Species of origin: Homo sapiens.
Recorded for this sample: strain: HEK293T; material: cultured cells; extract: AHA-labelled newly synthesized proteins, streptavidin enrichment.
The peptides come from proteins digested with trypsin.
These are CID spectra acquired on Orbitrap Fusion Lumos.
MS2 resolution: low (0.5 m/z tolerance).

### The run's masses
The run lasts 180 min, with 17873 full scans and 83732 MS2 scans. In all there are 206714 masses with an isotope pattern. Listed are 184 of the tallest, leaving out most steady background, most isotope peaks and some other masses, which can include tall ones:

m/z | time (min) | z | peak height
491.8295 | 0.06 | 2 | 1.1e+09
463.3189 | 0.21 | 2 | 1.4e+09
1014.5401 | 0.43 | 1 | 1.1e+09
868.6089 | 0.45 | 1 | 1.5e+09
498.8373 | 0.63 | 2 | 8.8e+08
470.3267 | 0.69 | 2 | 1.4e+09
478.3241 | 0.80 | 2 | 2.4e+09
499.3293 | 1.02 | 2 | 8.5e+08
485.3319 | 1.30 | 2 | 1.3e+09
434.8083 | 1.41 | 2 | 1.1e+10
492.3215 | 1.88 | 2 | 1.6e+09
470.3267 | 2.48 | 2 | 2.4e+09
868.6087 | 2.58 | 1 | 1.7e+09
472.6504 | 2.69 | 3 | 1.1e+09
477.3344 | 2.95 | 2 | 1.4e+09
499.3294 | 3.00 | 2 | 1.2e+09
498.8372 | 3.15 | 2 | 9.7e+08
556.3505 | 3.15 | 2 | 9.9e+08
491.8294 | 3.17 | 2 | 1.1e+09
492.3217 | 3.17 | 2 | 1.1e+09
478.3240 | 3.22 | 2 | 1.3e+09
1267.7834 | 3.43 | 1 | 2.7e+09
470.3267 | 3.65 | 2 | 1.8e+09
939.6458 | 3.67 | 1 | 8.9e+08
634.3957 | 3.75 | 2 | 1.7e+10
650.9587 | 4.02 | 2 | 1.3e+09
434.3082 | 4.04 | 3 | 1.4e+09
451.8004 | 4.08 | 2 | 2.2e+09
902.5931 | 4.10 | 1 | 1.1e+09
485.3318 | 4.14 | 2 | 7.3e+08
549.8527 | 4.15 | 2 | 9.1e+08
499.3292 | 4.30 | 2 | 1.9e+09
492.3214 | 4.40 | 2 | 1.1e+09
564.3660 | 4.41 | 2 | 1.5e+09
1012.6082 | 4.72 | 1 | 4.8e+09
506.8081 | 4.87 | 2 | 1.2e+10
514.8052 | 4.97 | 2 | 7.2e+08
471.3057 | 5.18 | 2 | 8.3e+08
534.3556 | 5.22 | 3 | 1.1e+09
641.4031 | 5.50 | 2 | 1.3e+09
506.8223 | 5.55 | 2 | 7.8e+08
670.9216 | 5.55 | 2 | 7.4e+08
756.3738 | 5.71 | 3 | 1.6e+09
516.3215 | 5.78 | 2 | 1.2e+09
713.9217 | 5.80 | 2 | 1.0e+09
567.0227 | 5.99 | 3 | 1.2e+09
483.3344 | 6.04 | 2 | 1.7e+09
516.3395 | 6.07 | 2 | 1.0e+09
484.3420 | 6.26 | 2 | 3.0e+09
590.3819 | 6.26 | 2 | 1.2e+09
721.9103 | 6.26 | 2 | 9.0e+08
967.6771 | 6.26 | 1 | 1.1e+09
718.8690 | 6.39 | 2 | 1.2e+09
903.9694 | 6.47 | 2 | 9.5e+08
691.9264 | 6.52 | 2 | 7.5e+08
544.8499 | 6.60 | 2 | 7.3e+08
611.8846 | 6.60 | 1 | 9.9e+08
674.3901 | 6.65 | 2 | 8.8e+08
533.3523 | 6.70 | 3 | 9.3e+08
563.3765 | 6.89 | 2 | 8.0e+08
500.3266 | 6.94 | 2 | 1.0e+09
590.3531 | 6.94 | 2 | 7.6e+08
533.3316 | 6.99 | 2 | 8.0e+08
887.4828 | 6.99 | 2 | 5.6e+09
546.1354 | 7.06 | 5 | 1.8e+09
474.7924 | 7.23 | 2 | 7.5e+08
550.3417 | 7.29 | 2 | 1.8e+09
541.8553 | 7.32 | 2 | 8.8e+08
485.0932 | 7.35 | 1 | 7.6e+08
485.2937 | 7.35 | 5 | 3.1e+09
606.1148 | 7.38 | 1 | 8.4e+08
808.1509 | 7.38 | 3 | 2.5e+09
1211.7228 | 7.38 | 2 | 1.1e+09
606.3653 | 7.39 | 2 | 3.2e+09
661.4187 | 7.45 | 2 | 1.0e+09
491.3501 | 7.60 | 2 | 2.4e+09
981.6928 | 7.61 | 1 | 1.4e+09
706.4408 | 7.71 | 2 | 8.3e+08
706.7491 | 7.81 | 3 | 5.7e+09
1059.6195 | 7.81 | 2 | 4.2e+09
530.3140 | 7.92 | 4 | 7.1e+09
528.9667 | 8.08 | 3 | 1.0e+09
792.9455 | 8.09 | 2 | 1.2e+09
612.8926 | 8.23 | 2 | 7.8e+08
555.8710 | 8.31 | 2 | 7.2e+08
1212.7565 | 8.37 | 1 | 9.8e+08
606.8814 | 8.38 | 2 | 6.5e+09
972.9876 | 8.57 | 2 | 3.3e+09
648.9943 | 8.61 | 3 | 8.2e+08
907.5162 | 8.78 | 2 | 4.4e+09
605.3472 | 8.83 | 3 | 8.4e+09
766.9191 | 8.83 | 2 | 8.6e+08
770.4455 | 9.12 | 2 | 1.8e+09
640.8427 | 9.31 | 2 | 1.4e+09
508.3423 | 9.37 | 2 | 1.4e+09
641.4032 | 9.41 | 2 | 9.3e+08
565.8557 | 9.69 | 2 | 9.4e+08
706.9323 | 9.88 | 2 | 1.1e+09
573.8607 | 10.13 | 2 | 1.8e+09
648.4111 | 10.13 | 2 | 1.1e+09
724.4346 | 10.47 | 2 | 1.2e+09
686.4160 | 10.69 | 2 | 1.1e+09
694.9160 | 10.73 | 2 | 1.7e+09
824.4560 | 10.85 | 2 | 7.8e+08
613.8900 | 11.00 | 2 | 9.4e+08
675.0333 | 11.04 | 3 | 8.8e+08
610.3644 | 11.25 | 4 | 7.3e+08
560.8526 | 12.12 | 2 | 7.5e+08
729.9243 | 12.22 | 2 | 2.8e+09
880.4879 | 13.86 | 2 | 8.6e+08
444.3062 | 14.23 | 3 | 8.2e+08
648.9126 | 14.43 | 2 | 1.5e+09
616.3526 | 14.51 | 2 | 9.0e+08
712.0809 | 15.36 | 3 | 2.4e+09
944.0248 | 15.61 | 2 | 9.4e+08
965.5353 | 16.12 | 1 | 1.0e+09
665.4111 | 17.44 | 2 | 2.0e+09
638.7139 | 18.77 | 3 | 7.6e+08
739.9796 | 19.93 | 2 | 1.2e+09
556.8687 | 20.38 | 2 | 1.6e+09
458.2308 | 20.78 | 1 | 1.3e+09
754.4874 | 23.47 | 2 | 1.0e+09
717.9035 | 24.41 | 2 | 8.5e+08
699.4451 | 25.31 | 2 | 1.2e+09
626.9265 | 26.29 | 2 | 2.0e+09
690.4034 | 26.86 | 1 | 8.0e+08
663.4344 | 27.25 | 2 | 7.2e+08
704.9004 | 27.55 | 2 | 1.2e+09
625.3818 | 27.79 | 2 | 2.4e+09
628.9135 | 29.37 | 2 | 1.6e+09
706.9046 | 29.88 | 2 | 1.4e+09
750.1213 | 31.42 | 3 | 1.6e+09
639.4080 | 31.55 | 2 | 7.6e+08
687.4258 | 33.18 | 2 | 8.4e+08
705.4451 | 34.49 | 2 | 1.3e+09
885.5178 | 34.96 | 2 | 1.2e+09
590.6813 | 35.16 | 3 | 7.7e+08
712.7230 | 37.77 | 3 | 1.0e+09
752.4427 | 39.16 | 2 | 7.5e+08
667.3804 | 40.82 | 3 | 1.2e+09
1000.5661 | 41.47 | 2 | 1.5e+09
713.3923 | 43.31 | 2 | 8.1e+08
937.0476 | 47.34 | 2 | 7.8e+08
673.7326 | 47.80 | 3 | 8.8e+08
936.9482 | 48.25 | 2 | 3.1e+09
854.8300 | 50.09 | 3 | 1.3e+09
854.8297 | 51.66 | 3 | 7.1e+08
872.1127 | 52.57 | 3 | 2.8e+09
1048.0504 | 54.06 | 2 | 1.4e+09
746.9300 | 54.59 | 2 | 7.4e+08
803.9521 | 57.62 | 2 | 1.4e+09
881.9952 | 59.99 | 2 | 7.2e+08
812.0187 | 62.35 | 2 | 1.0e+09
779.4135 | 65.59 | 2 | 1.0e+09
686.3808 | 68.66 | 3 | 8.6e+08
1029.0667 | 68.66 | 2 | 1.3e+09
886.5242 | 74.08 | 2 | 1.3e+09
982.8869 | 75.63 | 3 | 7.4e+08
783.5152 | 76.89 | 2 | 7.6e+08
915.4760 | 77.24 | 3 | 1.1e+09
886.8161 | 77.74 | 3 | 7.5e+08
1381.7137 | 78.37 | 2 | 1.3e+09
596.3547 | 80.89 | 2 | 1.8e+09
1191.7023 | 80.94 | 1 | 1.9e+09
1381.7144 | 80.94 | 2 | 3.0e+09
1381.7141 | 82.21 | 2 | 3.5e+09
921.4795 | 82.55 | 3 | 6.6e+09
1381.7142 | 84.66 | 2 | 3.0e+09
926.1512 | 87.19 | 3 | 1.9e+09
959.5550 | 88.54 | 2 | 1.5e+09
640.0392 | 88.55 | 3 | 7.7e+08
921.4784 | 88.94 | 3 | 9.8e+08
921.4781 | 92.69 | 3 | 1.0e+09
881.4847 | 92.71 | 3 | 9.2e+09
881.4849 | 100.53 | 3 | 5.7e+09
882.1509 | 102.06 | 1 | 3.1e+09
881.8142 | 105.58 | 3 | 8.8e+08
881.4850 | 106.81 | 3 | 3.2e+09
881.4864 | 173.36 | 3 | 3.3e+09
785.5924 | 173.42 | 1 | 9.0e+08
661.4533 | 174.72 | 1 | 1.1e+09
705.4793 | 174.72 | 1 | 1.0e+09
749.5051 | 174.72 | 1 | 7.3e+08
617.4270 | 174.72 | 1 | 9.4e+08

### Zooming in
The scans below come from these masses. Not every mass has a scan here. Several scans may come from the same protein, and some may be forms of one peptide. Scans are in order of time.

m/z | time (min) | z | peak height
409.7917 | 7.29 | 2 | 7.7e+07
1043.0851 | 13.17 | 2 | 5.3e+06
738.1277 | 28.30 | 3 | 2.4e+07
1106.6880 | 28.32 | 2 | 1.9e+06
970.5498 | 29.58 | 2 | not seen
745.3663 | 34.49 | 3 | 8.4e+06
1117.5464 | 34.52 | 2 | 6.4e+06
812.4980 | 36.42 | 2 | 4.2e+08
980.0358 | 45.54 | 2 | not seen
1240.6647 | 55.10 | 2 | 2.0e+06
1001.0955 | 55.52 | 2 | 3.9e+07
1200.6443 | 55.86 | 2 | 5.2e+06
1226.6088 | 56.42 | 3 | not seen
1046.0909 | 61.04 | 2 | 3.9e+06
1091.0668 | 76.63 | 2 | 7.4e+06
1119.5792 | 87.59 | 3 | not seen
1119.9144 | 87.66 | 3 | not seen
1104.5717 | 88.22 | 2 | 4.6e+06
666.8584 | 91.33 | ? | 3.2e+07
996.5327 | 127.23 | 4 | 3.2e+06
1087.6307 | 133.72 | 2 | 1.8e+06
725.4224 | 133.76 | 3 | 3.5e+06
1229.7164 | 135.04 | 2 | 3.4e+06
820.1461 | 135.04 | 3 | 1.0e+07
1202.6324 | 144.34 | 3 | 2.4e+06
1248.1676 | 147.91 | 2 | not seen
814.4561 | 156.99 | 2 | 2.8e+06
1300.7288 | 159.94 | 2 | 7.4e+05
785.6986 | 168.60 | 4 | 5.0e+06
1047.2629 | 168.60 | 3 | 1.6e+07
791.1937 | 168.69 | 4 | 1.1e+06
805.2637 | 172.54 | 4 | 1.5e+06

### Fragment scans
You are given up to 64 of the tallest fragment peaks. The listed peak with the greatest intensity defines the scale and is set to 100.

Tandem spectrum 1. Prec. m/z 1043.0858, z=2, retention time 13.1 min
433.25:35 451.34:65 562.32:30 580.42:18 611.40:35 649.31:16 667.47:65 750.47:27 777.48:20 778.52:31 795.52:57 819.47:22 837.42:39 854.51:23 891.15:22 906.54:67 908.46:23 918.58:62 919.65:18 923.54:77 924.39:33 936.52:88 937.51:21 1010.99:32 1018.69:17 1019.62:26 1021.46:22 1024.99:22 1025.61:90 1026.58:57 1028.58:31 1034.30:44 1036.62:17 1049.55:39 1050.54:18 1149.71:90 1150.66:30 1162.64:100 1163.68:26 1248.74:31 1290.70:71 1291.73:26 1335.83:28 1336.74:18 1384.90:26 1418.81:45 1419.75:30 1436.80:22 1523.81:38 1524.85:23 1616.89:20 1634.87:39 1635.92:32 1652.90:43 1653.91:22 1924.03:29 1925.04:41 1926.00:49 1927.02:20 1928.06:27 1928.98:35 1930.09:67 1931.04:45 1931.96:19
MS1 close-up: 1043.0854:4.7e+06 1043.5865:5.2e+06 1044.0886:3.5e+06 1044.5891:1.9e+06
Possible identities:
  (+304.21)-QESTSVLLQQSEK(+304.21), firm, 99%
From: Desmoglein-2 (DSG2, Q14126)
What each peak is: y1 = 451.34 | y2 = 580.42 | y3 = 667.47 | y4 = 795.52 | y5 = 923.54 | y6 = 1036.62 | y7 = 1149.71 | y8 = 1248.74 | y9 = 1335.83 | y10 = 1436.80 | y11 = 1523.81 | y12 = 1652.90 | b1 = 433.25 | b2 = 562.32 | b3 = 649.31 | b4 = 750.47 | b5 = 837.42 | b6 = 936.52 | b7 = 1049.55 | b8 = 1162.64 | b9 = 1290.70 | b10 = 1418.81 | b12 = 1634.87 | y4-H2O = 777.48 | y5-NH3 = 906.54 | y6-H2O = 1018.69 | y6-NH3 = 1019.62 | b5-H2O = 819.47 | b12-H2O = 1616.89 | precursor-H2O++ = 1034.30 | y5 isotope = 924.39 | b6 isotope = 937.51 | b7 isotope = 1050.54 | y7 isotope = 1150.66 | b8 isotope = 1163.68 | b9 isotope = 1291.73 | y9 isotope = 1336.74 | b10 isotope = 1419.75 | y11 isotope = 1524.85 | b12 isotope = 1635.92 | y12 isotope = 1653.91

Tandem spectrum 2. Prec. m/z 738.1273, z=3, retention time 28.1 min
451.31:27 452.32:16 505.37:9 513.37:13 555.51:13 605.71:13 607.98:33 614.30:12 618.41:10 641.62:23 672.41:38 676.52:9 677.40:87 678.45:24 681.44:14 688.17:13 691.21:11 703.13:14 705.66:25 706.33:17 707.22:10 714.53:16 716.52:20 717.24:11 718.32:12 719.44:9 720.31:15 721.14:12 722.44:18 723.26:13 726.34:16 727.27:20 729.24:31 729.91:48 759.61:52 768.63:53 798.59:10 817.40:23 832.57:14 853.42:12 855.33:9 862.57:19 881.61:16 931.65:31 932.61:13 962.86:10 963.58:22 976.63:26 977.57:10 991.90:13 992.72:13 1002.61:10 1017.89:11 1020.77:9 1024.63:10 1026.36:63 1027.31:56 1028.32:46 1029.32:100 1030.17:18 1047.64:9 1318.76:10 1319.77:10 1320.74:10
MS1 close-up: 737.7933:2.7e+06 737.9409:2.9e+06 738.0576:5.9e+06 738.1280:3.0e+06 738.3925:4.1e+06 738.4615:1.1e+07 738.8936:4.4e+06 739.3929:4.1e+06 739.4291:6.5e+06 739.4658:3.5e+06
Possible identities:
  (+304.21)-AEITLVATK(+304.21)PEK(+304.21), firm, 99%
From: Coatomer subunit gamma-2 (COPG2, Q9UBF2)
What each peak is: y1 = 451.31 | y3 = 677.40 | y4++ = 555.51 | y6++ = 641.62 | y7++ = 691.21 | b2 = 505.37 | b3 = 618.41 | b5 = 832.57 | b6 = 931.65 | b7 = 1002.61 | b9++ = 768.63 | b10++ = 817.40 | b11++ = 881.61 | b9-H2O++ = 759.61 | y3 isotope = 678.45 | b6 isotope = 932.61

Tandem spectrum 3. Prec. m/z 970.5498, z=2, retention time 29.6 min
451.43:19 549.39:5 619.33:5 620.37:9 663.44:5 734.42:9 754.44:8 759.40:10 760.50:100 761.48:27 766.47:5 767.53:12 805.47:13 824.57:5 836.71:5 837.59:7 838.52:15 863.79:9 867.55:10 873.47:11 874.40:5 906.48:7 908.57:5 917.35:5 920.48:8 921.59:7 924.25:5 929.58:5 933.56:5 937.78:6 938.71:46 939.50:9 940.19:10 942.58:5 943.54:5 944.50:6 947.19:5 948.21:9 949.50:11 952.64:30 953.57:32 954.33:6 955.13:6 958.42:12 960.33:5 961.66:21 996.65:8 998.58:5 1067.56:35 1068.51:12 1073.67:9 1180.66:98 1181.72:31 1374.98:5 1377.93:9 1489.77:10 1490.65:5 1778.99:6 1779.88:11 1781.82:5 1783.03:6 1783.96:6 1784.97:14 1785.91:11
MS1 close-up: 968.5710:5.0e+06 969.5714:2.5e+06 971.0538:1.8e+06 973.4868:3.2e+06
Possible identities:
  (+304.21)-YSQAIEALPPDK(+304.21), firm, 99%
From: Dual specificity protein kinase TTK (TTK, P33981)
What each peak is: y1 = 451.43 | y3 = 663.44 | y4 = 760.50 | y5 = 873.47 | y6 = 944.50 | y7 = 1073.67 | b4 = 754.44 | b5 = 867.55 | b6 = 996.65 | b7 = 1067.56 | b8 = 1180.66 | b11 = 1489.77 | y2-NH3 = 549.39 | y9-H2O++ = 620.37 | precursor-H2O++ = 961.66 | y4 isotope = 761.48 | y5 isotope = 874.40 | b7 isotope = 1068.51 | b8 isotope = 1181.72 | b11 isotope = 1490.65

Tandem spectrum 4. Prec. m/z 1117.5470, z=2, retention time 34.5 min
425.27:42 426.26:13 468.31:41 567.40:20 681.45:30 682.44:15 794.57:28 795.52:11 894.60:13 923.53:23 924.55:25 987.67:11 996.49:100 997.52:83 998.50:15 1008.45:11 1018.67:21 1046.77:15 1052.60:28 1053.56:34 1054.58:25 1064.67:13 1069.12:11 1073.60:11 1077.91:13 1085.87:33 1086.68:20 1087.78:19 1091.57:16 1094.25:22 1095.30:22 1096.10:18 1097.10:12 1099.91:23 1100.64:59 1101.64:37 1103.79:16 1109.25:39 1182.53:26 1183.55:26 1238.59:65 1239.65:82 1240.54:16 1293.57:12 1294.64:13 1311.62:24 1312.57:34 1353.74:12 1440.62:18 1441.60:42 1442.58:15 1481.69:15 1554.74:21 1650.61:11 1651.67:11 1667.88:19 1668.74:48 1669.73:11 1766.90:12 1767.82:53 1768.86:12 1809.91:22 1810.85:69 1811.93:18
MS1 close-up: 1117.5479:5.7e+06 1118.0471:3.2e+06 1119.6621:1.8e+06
Possible identities:
  (+304.21)-YVNLEEADNQTLDSYR, firm, 99%
From: Dual specificity protein kinase TTK (TTK, P33981)
What each peak is: y3 = 425.27 | y8 = 996.49 | y10 = 1182.53 | y11 = 1311.62 | y12 = 1440.62 | y14 = 1667.88 | y15 = 1766.90 | b1 = 468.31 | b2 = 567.40 | b3 = 681.45 | b4 = 794.57 | b5 = 923.53 | b6 = 1052.60 | b8 = 1238.59 | b13 = 1809.91 | y11-H2O = 1293.57 | y11-NH3 = 1294.64 | y3 isotope = 426.26 | b3 isotope = 682.44 | b4 isotope = 795.52

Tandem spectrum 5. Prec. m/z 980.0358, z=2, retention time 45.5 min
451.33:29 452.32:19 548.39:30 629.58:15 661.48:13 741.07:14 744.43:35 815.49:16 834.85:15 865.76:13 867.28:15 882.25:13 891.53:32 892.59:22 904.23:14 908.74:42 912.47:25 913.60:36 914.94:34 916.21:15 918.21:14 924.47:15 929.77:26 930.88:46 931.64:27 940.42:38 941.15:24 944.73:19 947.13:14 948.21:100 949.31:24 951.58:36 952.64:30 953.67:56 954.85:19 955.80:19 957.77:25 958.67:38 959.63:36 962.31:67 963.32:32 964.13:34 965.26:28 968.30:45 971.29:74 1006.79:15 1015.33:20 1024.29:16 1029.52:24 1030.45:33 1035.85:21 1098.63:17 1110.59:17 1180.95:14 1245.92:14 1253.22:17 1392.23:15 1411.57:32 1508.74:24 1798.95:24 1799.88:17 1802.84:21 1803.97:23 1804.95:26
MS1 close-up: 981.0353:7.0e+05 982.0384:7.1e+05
Possible identities:
  (+304.21)-EQVSISSFYYK(+304.21), good, 90%
From: GATOR2 complex protein WDR59 (WDR59, Q6PJI9)
What each peak is: y1 = 451.33 | y4 = 924.47 | y6 = 1098.63 | b3 = 661.48 | b10 = 1508.74 | precursor-H2O++ = 971.29

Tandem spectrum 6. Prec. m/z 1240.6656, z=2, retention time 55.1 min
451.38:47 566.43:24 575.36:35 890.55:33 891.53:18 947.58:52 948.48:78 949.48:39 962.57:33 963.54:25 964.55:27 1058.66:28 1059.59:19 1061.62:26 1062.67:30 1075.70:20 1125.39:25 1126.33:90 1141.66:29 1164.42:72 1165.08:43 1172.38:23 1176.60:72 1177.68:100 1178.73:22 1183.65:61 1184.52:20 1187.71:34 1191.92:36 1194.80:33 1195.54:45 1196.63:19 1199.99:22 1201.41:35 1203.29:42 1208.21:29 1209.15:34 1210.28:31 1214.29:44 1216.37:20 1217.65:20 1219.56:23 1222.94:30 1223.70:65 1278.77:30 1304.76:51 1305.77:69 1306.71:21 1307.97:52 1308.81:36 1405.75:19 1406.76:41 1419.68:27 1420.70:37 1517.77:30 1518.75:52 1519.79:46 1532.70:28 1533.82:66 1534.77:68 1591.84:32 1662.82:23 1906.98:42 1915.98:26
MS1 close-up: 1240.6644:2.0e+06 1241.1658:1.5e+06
Possible identities:
  (+304.21)-VGNPFELDTQQGPQVDK(+304.21), firm, 99%
From: Aldehyde dehydrogenase X, mitochondrial (ALDH1B1, P30837)
What each peak is: y1 = 451.38 | y2 = 566.43 | y5 = 890.55 | y6 = 947.58 | y7 = 1075.70 | y9 = 1304.76 | y10 = 1419.68 | y11 = 1532.70 | b3 = 575.36 | b6 = 948.48 | b7 = 1061.62 | b8 = 1176.60 | b10 = 1405.75 | b11 = 1533.82 | y7-NH3 = 1058.66 | y5 isotope = 891.53 | b6 isotope = 949.48 | y7-NH3 isotope = 1059.59 | b11 isotope = 1534.77

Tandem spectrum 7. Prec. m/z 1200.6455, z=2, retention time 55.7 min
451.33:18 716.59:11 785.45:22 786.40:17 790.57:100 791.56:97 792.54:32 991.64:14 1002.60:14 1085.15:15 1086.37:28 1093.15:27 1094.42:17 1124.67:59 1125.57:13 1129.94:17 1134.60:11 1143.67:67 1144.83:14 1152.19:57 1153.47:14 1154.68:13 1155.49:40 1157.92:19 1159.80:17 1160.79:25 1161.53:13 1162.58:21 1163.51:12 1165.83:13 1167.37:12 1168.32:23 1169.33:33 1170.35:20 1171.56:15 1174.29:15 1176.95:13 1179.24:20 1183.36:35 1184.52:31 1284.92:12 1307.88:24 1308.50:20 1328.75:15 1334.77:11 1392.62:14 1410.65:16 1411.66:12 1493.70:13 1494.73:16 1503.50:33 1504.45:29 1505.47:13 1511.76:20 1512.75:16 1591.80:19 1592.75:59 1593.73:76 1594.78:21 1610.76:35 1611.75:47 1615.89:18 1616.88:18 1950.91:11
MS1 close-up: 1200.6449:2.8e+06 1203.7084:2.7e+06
Possible identities: none found

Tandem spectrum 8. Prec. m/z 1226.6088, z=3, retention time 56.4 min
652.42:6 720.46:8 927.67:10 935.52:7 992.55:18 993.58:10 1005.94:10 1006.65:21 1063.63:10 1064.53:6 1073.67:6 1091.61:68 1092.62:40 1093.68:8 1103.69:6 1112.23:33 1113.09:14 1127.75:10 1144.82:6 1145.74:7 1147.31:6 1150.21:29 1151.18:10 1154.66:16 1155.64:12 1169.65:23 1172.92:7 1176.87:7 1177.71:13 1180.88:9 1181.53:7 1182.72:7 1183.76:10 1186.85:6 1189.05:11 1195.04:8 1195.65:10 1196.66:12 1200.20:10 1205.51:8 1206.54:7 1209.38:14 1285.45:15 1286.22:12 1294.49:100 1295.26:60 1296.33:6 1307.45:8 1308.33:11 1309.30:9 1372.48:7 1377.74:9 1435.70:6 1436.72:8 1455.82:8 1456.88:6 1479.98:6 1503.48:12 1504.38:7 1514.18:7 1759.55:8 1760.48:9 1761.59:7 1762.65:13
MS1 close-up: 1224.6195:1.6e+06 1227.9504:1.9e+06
Possible identities:
  (+304.21)-NTTVSGAGVPGPLPDFGLEESGHSNSTITTSSTR, good, 90%
From: Desmoglein-2 (DSG2, Q14126)
What each peak is: y6 = 652.42 | y11 = 1154.66 | y14 = 1435.70 | y19++ = 1005.94 | y21++ = 1112.23 | y25++ = 1294.49 | y27++ = 1372.48 | y30++ = 1479.98 | b4 = 720.46 | b8 = 992.55 | b9 = 1091.61 | b13 = 1455.82 | b9-H2O = 1073.67 | b17-H2O++ = 927.67 | y20++ or a9 = 1063.63 | b8 isotope = 993.58 | b9 isotope = 1092.62 | y11 isotope = 1155.64 | b13 isotope = 1456.88

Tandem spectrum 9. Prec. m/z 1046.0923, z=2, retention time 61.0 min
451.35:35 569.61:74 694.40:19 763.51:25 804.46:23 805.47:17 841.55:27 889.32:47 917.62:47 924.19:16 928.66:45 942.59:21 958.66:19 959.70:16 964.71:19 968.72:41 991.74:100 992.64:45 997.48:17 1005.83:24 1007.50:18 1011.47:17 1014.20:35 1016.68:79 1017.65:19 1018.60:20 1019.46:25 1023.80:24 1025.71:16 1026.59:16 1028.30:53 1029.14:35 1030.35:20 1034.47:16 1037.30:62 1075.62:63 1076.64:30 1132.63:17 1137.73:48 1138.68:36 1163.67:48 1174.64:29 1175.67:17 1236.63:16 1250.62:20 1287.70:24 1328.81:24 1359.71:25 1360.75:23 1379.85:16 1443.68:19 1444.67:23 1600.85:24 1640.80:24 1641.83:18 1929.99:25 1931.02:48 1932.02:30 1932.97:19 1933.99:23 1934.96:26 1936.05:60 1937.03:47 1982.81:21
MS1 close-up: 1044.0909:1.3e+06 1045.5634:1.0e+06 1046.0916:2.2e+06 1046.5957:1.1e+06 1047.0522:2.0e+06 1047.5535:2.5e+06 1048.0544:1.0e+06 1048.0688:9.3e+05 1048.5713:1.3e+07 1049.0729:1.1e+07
Possible identities:
  (+304.21)-SVGQQLVFSFNEK(+304.21), firm, 99%
From: Vesicle-fusing ATPase (NSF, P46459)
What each peak is: y1 = 451.35 | y3 = 694.40 | y4 = 841.55 | y5 = 928.66 | y6 = 1075.62 | y7 = 1174.64 | y8 = 1287.70 | y11 = 1600.85 | b5 = 804.46 | b6 = 917.62 | b7 = 1016.68 | b8 = 1163.67 | b9 = 1250.62 | b12 = 1640.80 | y10-H2O++ = 763.51 | b10-H2O = 1379.85 | precursor-H2O++ = 1037.30 | b7 isotope = 1017.65 | y6 isotope = 1076.64 | y7 isotope = 1175.67 | b12 isotope = 1641.83

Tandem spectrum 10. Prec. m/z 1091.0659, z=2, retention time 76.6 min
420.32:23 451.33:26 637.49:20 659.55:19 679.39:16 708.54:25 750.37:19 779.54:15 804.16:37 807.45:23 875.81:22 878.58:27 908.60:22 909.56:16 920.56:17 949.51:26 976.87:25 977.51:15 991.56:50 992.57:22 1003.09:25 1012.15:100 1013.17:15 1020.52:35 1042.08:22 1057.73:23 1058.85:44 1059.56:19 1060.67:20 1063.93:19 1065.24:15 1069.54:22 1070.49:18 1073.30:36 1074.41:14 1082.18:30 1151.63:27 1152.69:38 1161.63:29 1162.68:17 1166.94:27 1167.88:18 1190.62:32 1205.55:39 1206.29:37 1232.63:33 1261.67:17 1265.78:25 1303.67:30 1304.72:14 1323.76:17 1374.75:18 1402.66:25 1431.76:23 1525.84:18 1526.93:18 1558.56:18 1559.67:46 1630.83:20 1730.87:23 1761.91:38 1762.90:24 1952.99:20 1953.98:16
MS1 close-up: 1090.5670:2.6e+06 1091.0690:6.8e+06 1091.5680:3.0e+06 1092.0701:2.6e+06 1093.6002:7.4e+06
Possible identities:
  (+304.21)-DMAGAQAAAVALNEEFLR, firm, 99%
From: Desmoglein-2 (DSG2, Q14126)
What each peak is: y6 = 807.45 | y7 = 920.56 | y8 = 991.56 | y10 = 1161.63 | y11 = 1232.63 | y12 = 1303.67 | y13 = 1431.76 | y15 = 1559.67 | y16 = 1630.83 | y17 = 1761.91 | b1 = 420.32 | b4 = 679.39 | b5 = 750.37 | b6 = 878.58 | b7 = 949.51 | b8 = 1020.52 | b10 = 1190.62 | b11 = 1261.67 | b12 = 1374.75 | precursor-H2O++ = 1082.18 | y8 isotope = 992.57 | y10 isotope = 1162.68 | y12 isotope = 1304.72 | y17 isotope = 1762.90

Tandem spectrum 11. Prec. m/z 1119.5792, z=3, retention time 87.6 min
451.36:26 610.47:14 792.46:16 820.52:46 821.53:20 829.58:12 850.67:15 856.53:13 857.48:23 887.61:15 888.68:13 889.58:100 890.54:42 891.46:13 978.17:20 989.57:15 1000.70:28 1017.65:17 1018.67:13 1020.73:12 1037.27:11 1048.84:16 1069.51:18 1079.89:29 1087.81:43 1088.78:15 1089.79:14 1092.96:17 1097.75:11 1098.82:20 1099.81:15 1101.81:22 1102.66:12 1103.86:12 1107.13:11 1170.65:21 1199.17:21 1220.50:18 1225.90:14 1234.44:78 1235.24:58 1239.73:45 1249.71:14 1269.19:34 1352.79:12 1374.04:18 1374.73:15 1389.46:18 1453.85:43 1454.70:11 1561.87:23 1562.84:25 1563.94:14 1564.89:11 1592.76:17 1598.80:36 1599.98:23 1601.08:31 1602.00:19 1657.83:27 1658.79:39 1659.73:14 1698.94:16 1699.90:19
Possible identities:
  (+304.21)-GFTPIPGTIEMLHPWN(+0.98)NEGAPPEDK(+304.21), speculative, 25%
  (+304.21)-GFTPIPGTIEMLHPWNN(+0.98)EGAPPEDK(+304.21), speculative, 15%
From: Desmoglein-2 (DSG2, Q14126), if the peptide is right
What each peak is (best match): y1 = 451.36 | y4 = 792.46 | y5 = 889.58 | y7 = 1017.65 | y12 = 1658.79 | y15++ = 1020.73 | y19++ = 1220.50 | y20++ = 1269.19 | b3 = 610.47 | b5 = 820.52 | b13 = 1698.94 | b19++ = 1199.17 | b20++ = 1234.44 | b24++ = 1453.85 | b18++ or b9-H2O = 1170.65 | b12 or y11 = 1561.87 | b5 isotope = 821.53 | y5 isotope = 890.54 | y7 isotope = 1018.67 | y12 isotope = 1659.73 | b13 isotope = 1699.90

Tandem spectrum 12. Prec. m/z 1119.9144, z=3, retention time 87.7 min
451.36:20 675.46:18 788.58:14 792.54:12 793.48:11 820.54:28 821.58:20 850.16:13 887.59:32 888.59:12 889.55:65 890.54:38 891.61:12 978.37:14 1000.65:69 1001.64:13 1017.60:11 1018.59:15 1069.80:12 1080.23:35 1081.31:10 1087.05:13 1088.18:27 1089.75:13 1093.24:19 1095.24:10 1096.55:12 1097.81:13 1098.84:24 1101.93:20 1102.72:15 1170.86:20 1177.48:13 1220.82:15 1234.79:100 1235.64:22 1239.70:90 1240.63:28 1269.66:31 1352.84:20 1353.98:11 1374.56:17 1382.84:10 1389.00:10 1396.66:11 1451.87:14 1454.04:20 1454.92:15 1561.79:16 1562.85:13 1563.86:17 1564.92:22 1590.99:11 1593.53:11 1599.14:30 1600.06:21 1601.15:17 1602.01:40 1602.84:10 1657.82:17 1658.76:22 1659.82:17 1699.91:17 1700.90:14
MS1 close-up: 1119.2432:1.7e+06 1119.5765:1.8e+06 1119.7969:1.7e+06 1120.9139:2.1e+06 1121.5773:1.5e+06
Possible identities:
  (+304.21)-GFTPIPGTIEMLHPWN(+0.98)NEGAPPEDK(+304.21) at M+1, tentative, 40%
  (+304.21)-GFTPIPGTIEMLHPWNN(+0.98)EGAPPEDK(+304.21) at M+1, speculative, 35%
  (+304.21)-GFTPIPGTIEMLHPWNNEGAPPEDK(+304.21) at M+2, speculative, 10%
From: Desmoglein-2 (DSG2, Q14126)
What each peak is (best match): y1 = 451.36 | y4 = 792.54 | y5 = 889.55 | y7 = 1017.60 | y11 = 1561.79 | y12 = 1658.76 | y19++ = 1220.82 | y22++ = 1374.56 | b5 = 820.54 | b13++ = 850.16 | b20++ = 1234.79 | b23++ = 1396.66 | b24++ = 1454.04 | y7-NH3 = 1000.65 | b18++ or b9-H2O = 1170.86 | y5 isotope = 890.54 | y7-NH3 isotope = 1001.64 | y11 isotope = 1562.85 | y12 isotope = 1659.82

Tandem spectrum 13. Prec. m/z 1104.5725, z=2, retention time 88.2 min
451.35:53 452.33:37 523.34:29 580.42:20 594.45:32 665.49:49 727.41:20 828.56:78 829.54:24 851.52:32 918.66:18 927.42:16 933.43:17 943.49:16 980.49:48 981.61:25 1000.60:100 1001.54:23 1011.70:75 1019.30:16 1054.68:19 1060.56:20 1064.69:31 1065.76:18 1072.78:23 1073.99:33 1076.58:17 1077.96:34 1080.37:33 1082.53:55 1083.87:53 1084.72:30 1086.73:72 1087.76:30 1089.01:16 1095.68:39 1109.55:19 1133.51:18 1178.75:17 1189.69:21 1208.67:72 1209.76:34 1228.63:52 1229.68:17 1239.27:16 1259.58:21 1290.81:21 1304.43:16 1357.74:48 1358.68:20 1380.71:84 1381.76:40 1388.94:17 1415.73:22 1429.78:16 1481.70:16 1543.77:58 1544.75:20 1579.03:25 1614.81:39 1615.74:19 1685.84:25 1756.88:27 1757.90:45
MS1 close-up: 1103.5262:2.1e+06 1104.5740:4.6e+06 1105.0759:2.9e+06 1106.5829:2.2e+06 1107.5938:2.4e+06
Possible identities:
  (+304.21)-FAAAWEEVGDTFEK(+304.21), firm, 99%
From: Coatomer subunit gamma-2 (COPG2, Q9UBF2)
What each peak is: y1 = 451.35 | y2 = 580.42 | y3 = 727.41 | y4 = 828.56 | y5 = 943.49 | y6 = 1000.60 | y8 = 1228.63 | y9 = 1357.74 | y10 = 1543.77 | y11 = 1614.81 | y12 = 1685.84 | y13 = 1756.88 | b2 = 523.34 | b3 = 594.45 | b4 = 665.49 | b5 = 851.52 | b6 = 980.49 | b7 = 1109.55 | b8 = 1208.67 | b10 = 1380.71 | b11 = 1481.70 | b13 = 1757.90 | precursor-H2O++ = 1095.68 | y4 isotope = 829.54 | b6 isotope = 981.61 | y6 isotope = 1001.54 | b8 isotope = 1209.76 | y8 isotope = 1229.68 | y9 isotope = 1358.68 | b10 isotope = 1381.76 | y10 isotope = 1544.75 | y11 isotope = 1615.74

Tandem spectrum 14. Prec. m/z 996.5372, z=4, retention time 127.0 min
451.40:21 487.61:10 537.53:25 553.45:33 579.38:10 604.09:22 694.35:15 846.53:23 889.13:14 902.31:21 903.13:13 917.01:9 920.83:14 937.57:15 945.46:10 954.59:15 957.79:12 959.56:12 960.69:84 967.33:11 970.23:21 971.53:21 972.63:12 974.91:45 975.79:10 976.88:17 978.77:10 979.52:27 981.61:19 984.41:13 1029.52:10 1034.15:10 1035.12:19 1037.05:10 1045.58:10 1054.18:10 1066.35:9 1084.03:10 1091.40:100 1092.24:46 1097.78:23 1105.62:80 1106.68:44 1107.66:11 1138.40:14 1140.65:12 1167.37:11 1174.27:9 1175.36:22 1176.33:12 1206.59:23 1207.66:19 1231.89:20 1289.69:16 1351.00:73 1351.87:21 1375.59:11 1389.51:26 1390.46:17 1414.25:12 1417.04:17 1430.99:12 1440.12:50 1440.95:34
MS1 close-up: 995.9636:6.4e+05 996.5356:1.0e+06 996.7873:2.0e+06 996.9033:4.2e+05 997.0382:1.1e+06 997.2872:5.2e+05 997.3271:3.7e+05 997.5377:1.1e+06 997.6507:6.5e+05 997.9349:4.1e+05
Possible identities: unassigned

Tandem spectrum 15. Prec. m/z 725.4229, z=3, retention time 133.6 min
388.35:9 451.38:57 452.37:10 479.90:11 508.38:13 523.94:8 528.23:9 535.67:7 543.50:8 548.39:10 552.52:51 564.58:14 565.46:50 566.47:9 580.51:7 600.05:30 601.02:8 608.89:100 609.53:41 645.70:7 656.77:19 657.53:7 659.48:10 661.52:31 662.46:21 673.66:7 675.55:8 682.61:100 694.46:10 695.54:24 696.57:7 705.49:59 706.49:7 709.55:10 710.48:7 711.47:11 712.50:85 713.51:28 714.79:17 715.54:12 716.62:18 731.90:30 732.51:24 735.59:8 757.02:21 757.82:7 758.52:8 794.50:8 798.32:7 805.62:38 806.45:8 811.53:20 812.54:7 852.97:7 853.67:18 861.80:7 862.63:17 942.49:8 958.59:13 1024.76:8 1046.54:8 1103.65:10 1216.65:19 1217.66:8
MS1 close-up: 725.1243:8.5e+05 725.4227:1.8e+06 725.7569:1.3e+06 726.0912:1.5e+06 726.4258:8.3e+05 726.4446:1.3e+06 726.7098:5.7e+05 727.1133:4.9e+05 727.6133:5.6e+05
Possible identities:
  (+304.21)-GITEPPFGIFVFNK(+304.21), firm, 99%
From: Desmoglein-2 (DSG2, Q14126)
What each peak is: y1 = 451.38 | y2 = 565.46 | y3 = 712.50 | y4 = 811.53 | y5 = 958.59 | y5++ = 479.90 | y10++ = 735.59 | b4 = 705.49 | b7 = 1046.54 | b7++ = 523.94 | b8 = 1103.65 | b8++ = 552.52 | b9 = 1216.65 | b9++ = 608.89 | b10++ = 682.61 | b11++ = 731.90 | b12++ = 805.62 | b13++ = 862.63 | y3-H2O = 694.46 | y3-NH3 = 695.54 | y4-NH3 = 794.50 | b8-H2O++ = 543.50 | b9-H2O++ = 600.05 | b10-H2O++ = 673.66 | b13-H2O++ = 853.67 | a3 or y2-NH3 = 548.39 | y1 isotope = 452.37 | y2 isotope = 566.47 | y3-NH3 isotope = 696.57 | b4 isotope = 706.49 | y3 isotope = 713.51 | y4 isotope = 812.54 | b9 isotope = 1217.66

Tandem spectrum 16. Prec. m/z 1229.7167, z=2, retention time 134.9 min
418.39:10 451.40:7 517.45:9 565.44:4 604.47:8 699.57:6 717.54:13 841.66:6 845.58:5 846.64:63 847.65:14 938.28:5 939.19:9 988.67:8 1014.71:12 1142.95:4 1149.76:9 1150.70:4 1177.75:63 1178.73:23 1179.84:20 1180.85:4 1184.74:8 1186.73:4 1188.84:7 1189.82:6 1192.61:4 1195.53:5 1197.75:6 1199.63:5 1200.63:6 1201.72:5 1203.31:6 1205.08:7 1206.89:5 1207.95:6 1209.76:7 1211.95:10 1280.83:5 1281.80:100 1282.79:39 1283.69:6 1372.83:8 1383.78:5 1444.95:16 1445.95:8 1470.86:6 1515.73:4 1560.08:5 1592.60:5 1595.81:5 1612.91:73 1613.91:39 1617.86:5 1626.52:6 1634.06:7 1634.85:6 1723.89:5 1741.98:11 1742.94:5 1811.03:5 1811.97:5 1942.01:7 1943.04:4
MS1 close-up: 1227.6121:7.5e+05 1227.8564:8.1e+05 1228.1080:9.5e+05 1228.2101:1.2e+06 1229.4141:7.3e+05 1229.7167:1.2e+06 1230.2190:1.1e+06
Possible identities:
  (+304.21)-IVSLEPAYPPVFYLNK(+304.21), firm, 99%
From: Desmoglein-2 (DSG2, Q14126)
What each peak is: y1 = 451.40 | y2 = 565.44 | y4 = 841.66 | y5 = 988.67 | y7 = 1184.74 | y8 = 1281.80 | y9 = 1444.95 | y11 = 1612.91 | y12 = 1741.98 | y14 = 1942.01 | b1 = 418.39 | b2 = 517.45 | b3 = 604.47 | b4 = 717.54 | b5 = 846.64 | b7 = 1014.71 | b8 = 1177.75 | b11 = 1470.86 | b12 = 1617.86 | b4-H2O = 699.57 | a8 = 1149.76 | b5 isotope = 847.65 | b8 isotope = 1178.73 | y8 isotope = 1282.79 | y9 isotope = 1445.95 | y11 isotope = 1613.91 | y12 isotope = 1742.94 | y14 isotope = 1943.04

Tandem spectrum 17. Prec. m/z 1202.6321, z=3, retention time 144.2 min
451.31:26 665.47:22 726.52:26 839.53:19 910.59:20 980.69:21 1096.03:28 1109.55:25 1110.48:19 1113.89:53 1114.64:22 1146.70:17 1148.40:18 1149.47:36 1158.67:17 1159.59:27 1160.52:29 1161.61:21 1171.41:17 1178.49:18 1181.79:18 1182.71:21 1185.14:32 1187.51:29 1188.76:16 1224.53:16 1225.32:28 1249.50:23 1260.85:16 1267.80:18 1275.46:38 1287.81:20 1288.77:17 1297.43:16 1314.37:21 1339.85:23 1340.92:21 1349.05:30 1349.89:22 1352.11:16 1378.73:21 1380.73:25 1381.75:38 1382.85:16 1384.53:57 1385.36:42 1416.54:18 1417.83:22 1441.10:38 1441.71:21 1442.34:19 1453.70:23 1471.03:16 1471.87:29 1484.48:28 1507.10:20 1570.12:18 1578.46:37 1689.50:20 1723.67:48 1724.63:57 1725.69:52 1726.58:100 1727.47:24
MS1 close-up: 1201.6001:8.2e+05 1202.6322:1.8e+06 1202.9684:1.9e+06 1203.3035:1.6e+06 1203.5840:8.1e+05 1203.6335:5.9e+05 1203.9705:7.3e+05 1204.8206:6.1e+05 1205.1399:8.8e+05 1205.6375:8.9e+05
Relative to scan 13, this peptide measures about 1397.74 Da heavier. Shared peaks include that scan's b4, b7, b10 and y1.
Possible identities:
  (+304.21)-FAAAWEEVGDTFEK(+304.21)EETFALSSTK(+304.21), firm, 99%
From: Coatomer subunit gamma-2 (COPG2, Q9UBF2)
What each peak is: y1 = 451.31 | y4 = 726.52 | y5 = 839.53 | y6 = 910.59 | y8 = 1158.67 | y9 = 1287.81 | y10 = 1416.54 | y14++ = 1113.89 | y15++ = 1171.41 | y17++ = 1249.50 | y21++ = 1507.10 | b4 = 665.47 | b7 = 1109.55 | b10 = 1380.73 | b14++ = 1096.03 | b15++ = 1160.52 | b16++ = 1224.53 | b17++ = 1275.46 | b18++ = 1349.05 | b19++ = 1384.53 | b20++ = 1441.10 | b21++ = 1484.48 | b18-H2O++ = 1339.85 | b6 or y12-H2O++ = 980.69 | b7 isotope = 1110.48 | y9 isotope = 1288.77

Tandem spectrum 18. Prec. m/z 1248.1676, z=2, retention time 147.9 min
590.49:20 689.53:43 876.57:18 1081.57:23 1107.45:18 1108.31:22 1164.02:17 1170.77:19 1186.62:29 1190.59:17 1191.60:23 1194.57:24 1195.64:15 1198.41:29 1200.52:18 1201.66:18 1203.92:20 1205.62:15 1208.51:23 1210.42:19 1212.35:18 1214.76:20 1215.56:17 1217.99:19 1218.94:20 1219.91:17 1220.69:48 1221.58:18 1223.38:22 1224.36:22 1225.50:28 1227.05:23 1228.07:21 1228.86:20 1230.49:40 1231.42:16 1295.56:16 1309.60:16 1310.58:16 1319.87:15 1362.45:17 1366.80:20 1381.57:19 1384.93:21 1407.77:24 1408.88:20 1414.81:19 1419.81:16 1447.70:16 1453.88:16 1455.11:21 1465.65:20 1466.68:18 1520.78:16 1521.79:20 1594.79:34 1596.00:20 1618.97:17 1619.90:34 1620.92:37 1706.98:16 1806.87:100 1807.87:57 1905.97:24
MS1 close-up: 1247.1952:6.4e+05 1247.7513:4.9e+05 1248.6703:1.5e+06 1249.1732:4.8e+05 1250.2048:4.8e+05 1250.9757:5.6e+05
Possible identities:
  (+304.21)-VSVVPDEVATIAAEVTSFSNR, good, 90%
From: FAD synthase (FLAD1, Q8NFF5)
What each peak is: y10 = 1081.57 | y11 = 1194.57 | y12 = 1295.56 | y13 = 1366.80 | y14 = 1465.65 | y15 = 1594.79 | y17 = 1806.87 | y18 = 1905.97 | b3 = 590.49 | b4 = 689.53 | b11 = 1414.81 | y11 isotope = 1195.64 | y14 isotope = 1466.68 | y17 isotope = 1807.87

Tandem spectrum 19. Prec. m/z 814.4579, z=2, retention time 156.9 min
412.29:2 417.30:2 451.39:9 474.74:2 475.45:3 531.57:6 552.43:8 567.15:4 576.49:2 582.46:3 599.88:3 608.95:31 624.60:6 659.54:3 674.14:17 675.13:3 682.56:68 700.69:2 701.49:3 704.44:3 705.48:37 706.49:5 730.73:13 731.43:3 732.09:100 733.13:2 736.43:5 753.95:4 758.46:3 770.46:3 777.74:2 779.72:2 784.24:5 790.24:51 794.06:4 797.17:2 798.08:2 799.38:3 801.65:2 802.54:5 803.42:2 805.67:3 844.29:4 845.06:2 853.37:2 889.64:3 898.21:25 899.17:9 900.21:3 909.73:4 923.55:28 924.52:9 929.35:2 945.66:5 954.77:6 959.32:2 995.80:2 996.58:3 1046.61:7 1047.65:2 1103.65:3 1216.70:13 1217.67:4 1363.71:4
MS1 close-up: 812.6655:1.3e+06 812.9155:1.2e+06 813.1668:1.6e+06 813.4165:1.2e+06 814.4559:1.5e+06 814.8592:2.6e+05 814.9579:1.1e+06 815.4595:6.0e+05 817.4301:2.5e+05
Compared with scan 15, the neutral mass is about 546.35 Da lighter. Recurring here: that scan's b4, b7, b8 and b9. Moved by the same mass: that scan's y5 to 412.29 (y3 here).
Possible identities:
  (+304.21)-GITEPPFGIFVF, firm, 99%
From: Desmoglein-2 (DSG2, Q14126)
What each peak is: y3 = 412.29 | y5 = 582.46 | y8 = 923.55 | b2 = 475.45 | b3 = 576.49 | b4 = 705.48 | b5 = 802.54 | b7 = 1046.61 | b8 = 1103.65 | b9 = 1216.70 | b10 = 1363.71 | b4 isotope = 706.49 | b5 isotope = 803.42 | y8 isotope = 924.52 | b7 isotope = 1047.65 | b9 isotope = 1217.67

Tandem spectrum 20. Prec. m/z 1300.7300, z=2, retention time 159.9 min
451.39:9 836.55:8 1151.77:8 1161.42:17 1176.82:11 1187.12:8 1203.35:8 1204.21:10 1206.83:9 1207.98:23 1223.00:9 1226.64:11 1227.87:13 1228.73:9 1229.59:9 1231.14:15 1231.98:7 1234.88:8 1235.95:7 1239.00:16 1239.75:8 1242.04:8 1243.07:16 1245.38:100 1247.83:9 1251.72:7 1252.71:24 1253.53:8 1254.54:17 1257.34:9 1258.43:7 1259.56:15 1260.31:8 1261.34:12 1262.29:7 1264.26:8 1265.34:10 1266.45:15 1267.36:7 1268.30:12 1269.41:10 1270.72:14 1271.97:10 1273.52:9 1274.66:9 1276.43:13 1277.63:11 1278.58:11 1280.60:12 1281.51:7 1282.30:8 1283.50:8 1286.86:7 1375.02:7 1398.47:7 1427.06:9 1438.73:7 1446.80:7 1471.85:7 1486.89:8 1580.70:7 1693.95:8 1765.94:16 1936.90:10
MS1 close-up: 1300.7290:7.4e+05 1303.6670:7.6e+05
Possible identities:
  (+304.21)-SISPFPELEQFLQDTIK(+304.21), tentative, 60%
From: FAD synthase (FLAD1, Q8NFF5), if the peptide is right
What each peak is: y1 = 451.39 | b5 = 836.55 | y7-NH3 = 1151.77 | b9-H2O = 1286.86

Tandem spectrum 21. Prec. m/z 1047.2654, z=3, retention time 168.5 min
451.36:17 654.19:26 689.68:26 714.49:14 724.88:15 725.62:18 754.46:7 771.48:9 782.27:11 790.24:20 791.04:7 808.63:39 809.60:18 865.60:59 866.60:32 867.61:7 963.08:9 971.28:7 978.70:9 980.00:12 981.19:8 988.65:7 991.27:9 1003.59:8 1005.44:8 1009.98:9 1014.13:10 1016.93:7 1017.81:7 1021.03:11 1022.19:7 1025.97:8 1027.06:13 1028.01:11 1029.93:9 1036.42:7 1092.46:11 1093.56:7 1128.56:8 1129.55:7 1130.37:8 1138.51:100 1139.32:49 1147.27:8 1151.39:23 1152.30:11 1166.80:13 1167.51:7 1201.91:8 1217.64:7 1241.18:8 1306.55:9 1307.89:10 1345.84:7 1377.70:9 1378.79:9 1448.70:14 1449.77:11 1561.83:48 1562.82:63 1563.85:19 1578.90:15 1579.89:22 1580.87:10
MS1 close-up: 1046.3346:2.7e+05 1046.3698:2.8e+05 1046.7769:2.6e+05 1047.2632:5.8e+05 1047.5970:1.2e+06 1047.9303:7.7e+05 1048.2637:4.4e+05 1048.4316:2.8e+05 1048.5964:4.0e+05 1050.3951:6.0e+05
Possible identities:
  (+304.21)-QDIFQEQLAAIPEFLNIGPLFK(+304.21), good, 90%
From: Coatomer subunit gamma-2 (COPG2, Q9UBF2)
What each peak is: y1 = 451.36 | y4 = 808.63 | y5 = 865.60 | y6 = 978.70 | y7 = 1092.46 | y11 = 1578.90 | y11++ = 790.24 | b8 = 1306.55 | b9 = 1377.70 | b10 = 1448.70 | b11 = 1561.83 | b17++ = 1138.51 | y18++ or b18++ = 1166.80 | y4 isotope = 809.60 | y5 isotope = 866.60 | y7 isotope = 1093.56 | b9 isotope = 1378.79 | b10 isotope = 1449.77

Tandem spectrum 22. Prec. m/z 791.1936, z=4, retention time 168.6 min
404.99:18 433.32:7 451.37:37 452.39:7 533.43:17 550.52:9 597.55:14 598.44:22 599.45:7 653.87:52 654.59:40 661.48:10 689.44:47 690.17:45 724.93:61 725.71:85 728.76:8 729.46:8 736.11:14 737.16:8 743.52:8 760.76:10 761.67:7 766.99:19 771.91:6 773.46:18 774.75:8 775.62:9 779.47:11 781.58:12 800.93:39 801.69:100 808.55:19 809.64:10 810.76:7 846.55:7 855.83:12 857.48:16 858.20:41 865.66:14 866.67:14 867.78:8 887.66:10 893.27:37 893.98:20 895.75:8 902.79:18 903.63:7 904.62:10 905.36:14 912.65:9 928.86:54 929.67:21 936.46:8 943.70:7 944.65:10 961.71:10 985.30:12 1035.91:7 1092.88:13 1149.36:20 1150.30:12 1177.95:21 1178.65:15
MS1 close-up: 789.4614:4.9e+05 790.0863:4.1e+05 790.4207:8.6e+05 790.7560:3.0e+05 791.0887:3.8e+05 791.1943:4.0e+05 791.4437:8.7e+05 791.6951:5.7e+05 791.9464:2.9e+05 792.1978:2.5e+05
Relative to scan 21, the neutral mass is about 21.97 Da heavier. Recurring here: that scan's y1 and y5. Moved by the same mass, divided by the ion's charge: scan 21's b17++ to 1149.36, y11++ to 800.93.
Possible identities:
  (+304.21)-QDIFQEQLAAIPEFLNIGPLFK(+304.21) and a sodium ion in place of a proton (+21.982 Da), position not fixed by the fragments, good, 90%
From: Coatomer subunit gamma-2 (COPG2, Q9UBF2)
What each peak is: y1 = 451.37 | y2 = 598.44 | y5 = 865.66 | y11++ = 800.93 | y12++ = 857.48 | y13++ = 893.27 | y14++ = 928.86 | y15++ = 985.30 | b3 = 661.48 | b5 = 936.46 | b11++ = 781.58 | b15++ = 1035.91 | b17++ = 1149.36 | y6-NH3 = 961.71 | y4++ or b4++ = 404.99 | y4 or b4 = 808.55 | b16++ or y7 = 1092.88 | y18++ or b18++ = 1177.95 | y1 isotope = 452.39 | y2 isotope = 599.45

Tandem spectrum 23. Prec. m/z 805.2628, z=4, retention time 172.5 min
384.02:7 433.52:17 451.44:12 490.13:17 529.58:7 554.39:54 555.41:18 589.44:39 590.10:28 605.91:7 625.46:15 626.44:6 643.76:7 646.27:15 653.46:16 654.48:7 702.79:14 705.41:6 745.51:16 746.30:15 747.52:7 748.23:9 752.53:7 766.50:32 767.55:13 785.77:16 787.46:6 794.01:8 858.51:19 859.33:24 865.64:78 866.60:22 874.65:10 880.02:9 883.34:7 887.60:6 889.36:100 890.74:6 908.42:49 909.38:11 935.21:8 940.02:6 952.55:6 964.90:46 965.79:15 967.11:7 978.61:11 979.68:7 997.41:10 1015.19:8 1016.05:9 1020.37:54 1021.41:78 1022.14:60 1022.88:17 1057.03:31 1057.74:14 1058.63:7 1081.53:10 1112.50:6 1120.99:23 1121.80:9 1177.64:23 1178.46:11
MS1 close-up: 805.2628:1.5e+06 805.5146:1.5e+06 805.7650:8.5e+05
Possible identities:
  (+304.21)-FSNLVLQALLVLLK(+304.21)K(+304.21)APPQGR, firm, 99%
From: Vesicle-fusing ATPase (NSF, P46459)
What each peak is: y5 = 554.39 | y6 = 625.46 | y7 = 1057.74 | y7++ = 529.58 | y8++ = 745.51 | y10++ = 858.51 | y11++ = 908.42 | y12++ = 964.90 | y13++ = 1021.41 | y14++ = 1057.03 | y15++ = 1120.99 | b3 = 653.46 | b4 = 766.50 | b5 = 865.64 | b5++ = 433.52 | b6 = 978.61 | b8++ = 589.44 | b10++ = 702.79 | b14++ = 1081.53 | b16+++ = 889.36 | y16++ or b8 = 1177.64 | y5 isotope = 555.41 | y6 isotope = 626.44 | b3 isotope = 654.48 | b4 isotope = 767.55 | b5 isotope = 866.60 | b6 isotope = 979.68 | y7 isotope = 1058.63

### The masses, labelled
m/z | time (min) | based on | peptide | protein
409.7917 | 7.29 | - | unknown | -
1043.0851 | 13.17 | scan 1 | (+304.21)-QESTSVLLQQSEK(+304.21) | DSG2
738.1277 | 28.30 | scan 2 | (+304.21)-AEITLVATK(+304.21)PEK(+304.21) | COPG2
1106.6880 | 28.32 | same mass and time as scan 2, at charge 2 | (+304.21)-AEITLVATK(+304.21)PEK(+304.21) | COPG2
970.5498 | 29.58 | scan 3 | (+304.21)-YSQAIEALPPDK(+304.21) | TTK
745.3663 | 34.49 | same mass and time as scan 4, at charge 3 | (+304.21)-YVNLEEADNQTLDSYR | TTK
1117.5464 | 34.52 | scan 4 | (+304.21)-YVNLEEADNQTLDSYR | TTK
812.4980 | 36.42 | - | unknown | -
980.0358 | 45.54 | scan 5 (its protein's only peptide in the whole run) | (+304.21)-EQVSISSFYYK(+304.21) | WDR59 (rests on one peptide)
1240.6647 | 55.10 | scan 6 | (+304.21)-VGNPFELDTQQGPQVDK(+304.21) | ALDH1B1
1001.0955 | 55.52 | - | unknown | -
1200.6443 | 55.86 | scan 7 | unknown | -
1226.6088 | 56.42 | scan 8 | (+304.21)-NTTVSGAGVPGPLPDFGLEESGHSNSTITTSSTR | DSG2
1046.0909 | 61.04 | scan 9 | (+304.21)-SVGQQLVFSFNEK(+304.21) | NSF
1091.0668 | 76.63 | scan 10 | (+304.21)-DMAGAQAAAVALNEEFLR | DSG2
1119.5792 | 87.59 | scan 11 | (+304.21)-GFTPIPGTIEMLHPWN(+0.98)NEGAPPEDK(+304.21) (only a guess) | DSG2, if the peptide is right
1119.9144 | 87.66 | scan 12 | (+304.21)-GFTPIPGTIEMLHPWN(+0.98)NEGAPPEDK(+304.21) at M+1 (uncertain) | DSG2
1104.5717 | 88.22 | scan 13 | (+304.21)-FAAAWEEVGDTFEK(+304.21) | COPG2
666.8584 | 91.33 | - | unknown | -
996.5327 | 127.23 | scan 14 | unknown | -
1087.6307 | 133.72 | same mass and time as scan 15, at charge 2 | (+304.21)-GITEPPFGIFVFNK(+304.21) | DSG2
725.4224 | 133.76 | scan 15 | (+304.21)-GITEPPFGIFVFNK(+304.21) | DSG2
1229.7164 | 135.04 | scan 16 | (+304.21)-IVSLEPAYPPVFYLNK(+304.21) | DSG2
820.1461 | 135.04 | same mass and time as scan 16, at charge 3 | (+304.21)-IVSLEPAYPPVFYLNK(+304.21) | DSG2
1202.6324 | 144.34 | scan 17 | (+304.21)-FAAAWEEVGDTFEK(+304.21)EETFALSSTK(+304.21) | COPG2
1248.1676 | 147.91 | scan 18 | (+304.21)-VSVVPDEVATIAAEVTSFSNR | FLAD1
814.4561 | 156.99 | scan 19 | (+304.21)-GITEPPFGIFVF | DSG2
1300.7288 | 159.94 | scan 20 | (+304.21)-SISPFPELEQFLQDTIK(+304.21) (uncertain) | FLAD1, if the peptide is right
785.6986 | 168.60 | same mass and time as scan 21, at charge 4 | (+304.21)-QDIFQEQLAAIPEFLNIGPLFK(+304.21) | COPG2
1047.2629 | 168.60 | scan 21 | (+304.21)-QDIFQEQLAAIPEFLNIGPLFK(+304.21) | COPG2
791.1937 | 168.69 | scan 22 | (+304.21)-QDIFQEQLAAIPEFLNIGPLFK(+304.21) + a sodium ion in place of a proton (+21.982 Da) (site open) | COPG2
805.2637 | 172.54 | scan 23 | (+304.21)-FSNLVLQALLVLLK(+304.21)K(+304.21)APPQGR | NSF

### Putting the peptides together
- Scans 1, 8, 10, 12, 15, 16 and 19: 7 peptides of Desmoglein-2 (DSG2, Q14126). These scans cover residues 93-106, 200-215, 549-561, 643-667, 756-773 and 1073-1106 of its 1118 residues. Scan 11 may belong here too.
- Scans 2, 13, 17, 21 and 22: 4 peptides of Coatomer subunit gamma-2 (COPG2, Q9UBF2). These scans cover residues 591-602, 608-629 and 769-792 of its 871 residues.
- Scans 3 and 4: 2 peptides of Dual specificity protein kinase TTK (TTK, P33981). These scans cover residues 91-102 and 554-569 of its 857 residues.
- Scans 9 and 23: 2 peptides of Vesicle-fusing ATPase (NSF, P46459). These scans cover residues 131-143 and 618-638 of its 744 residues.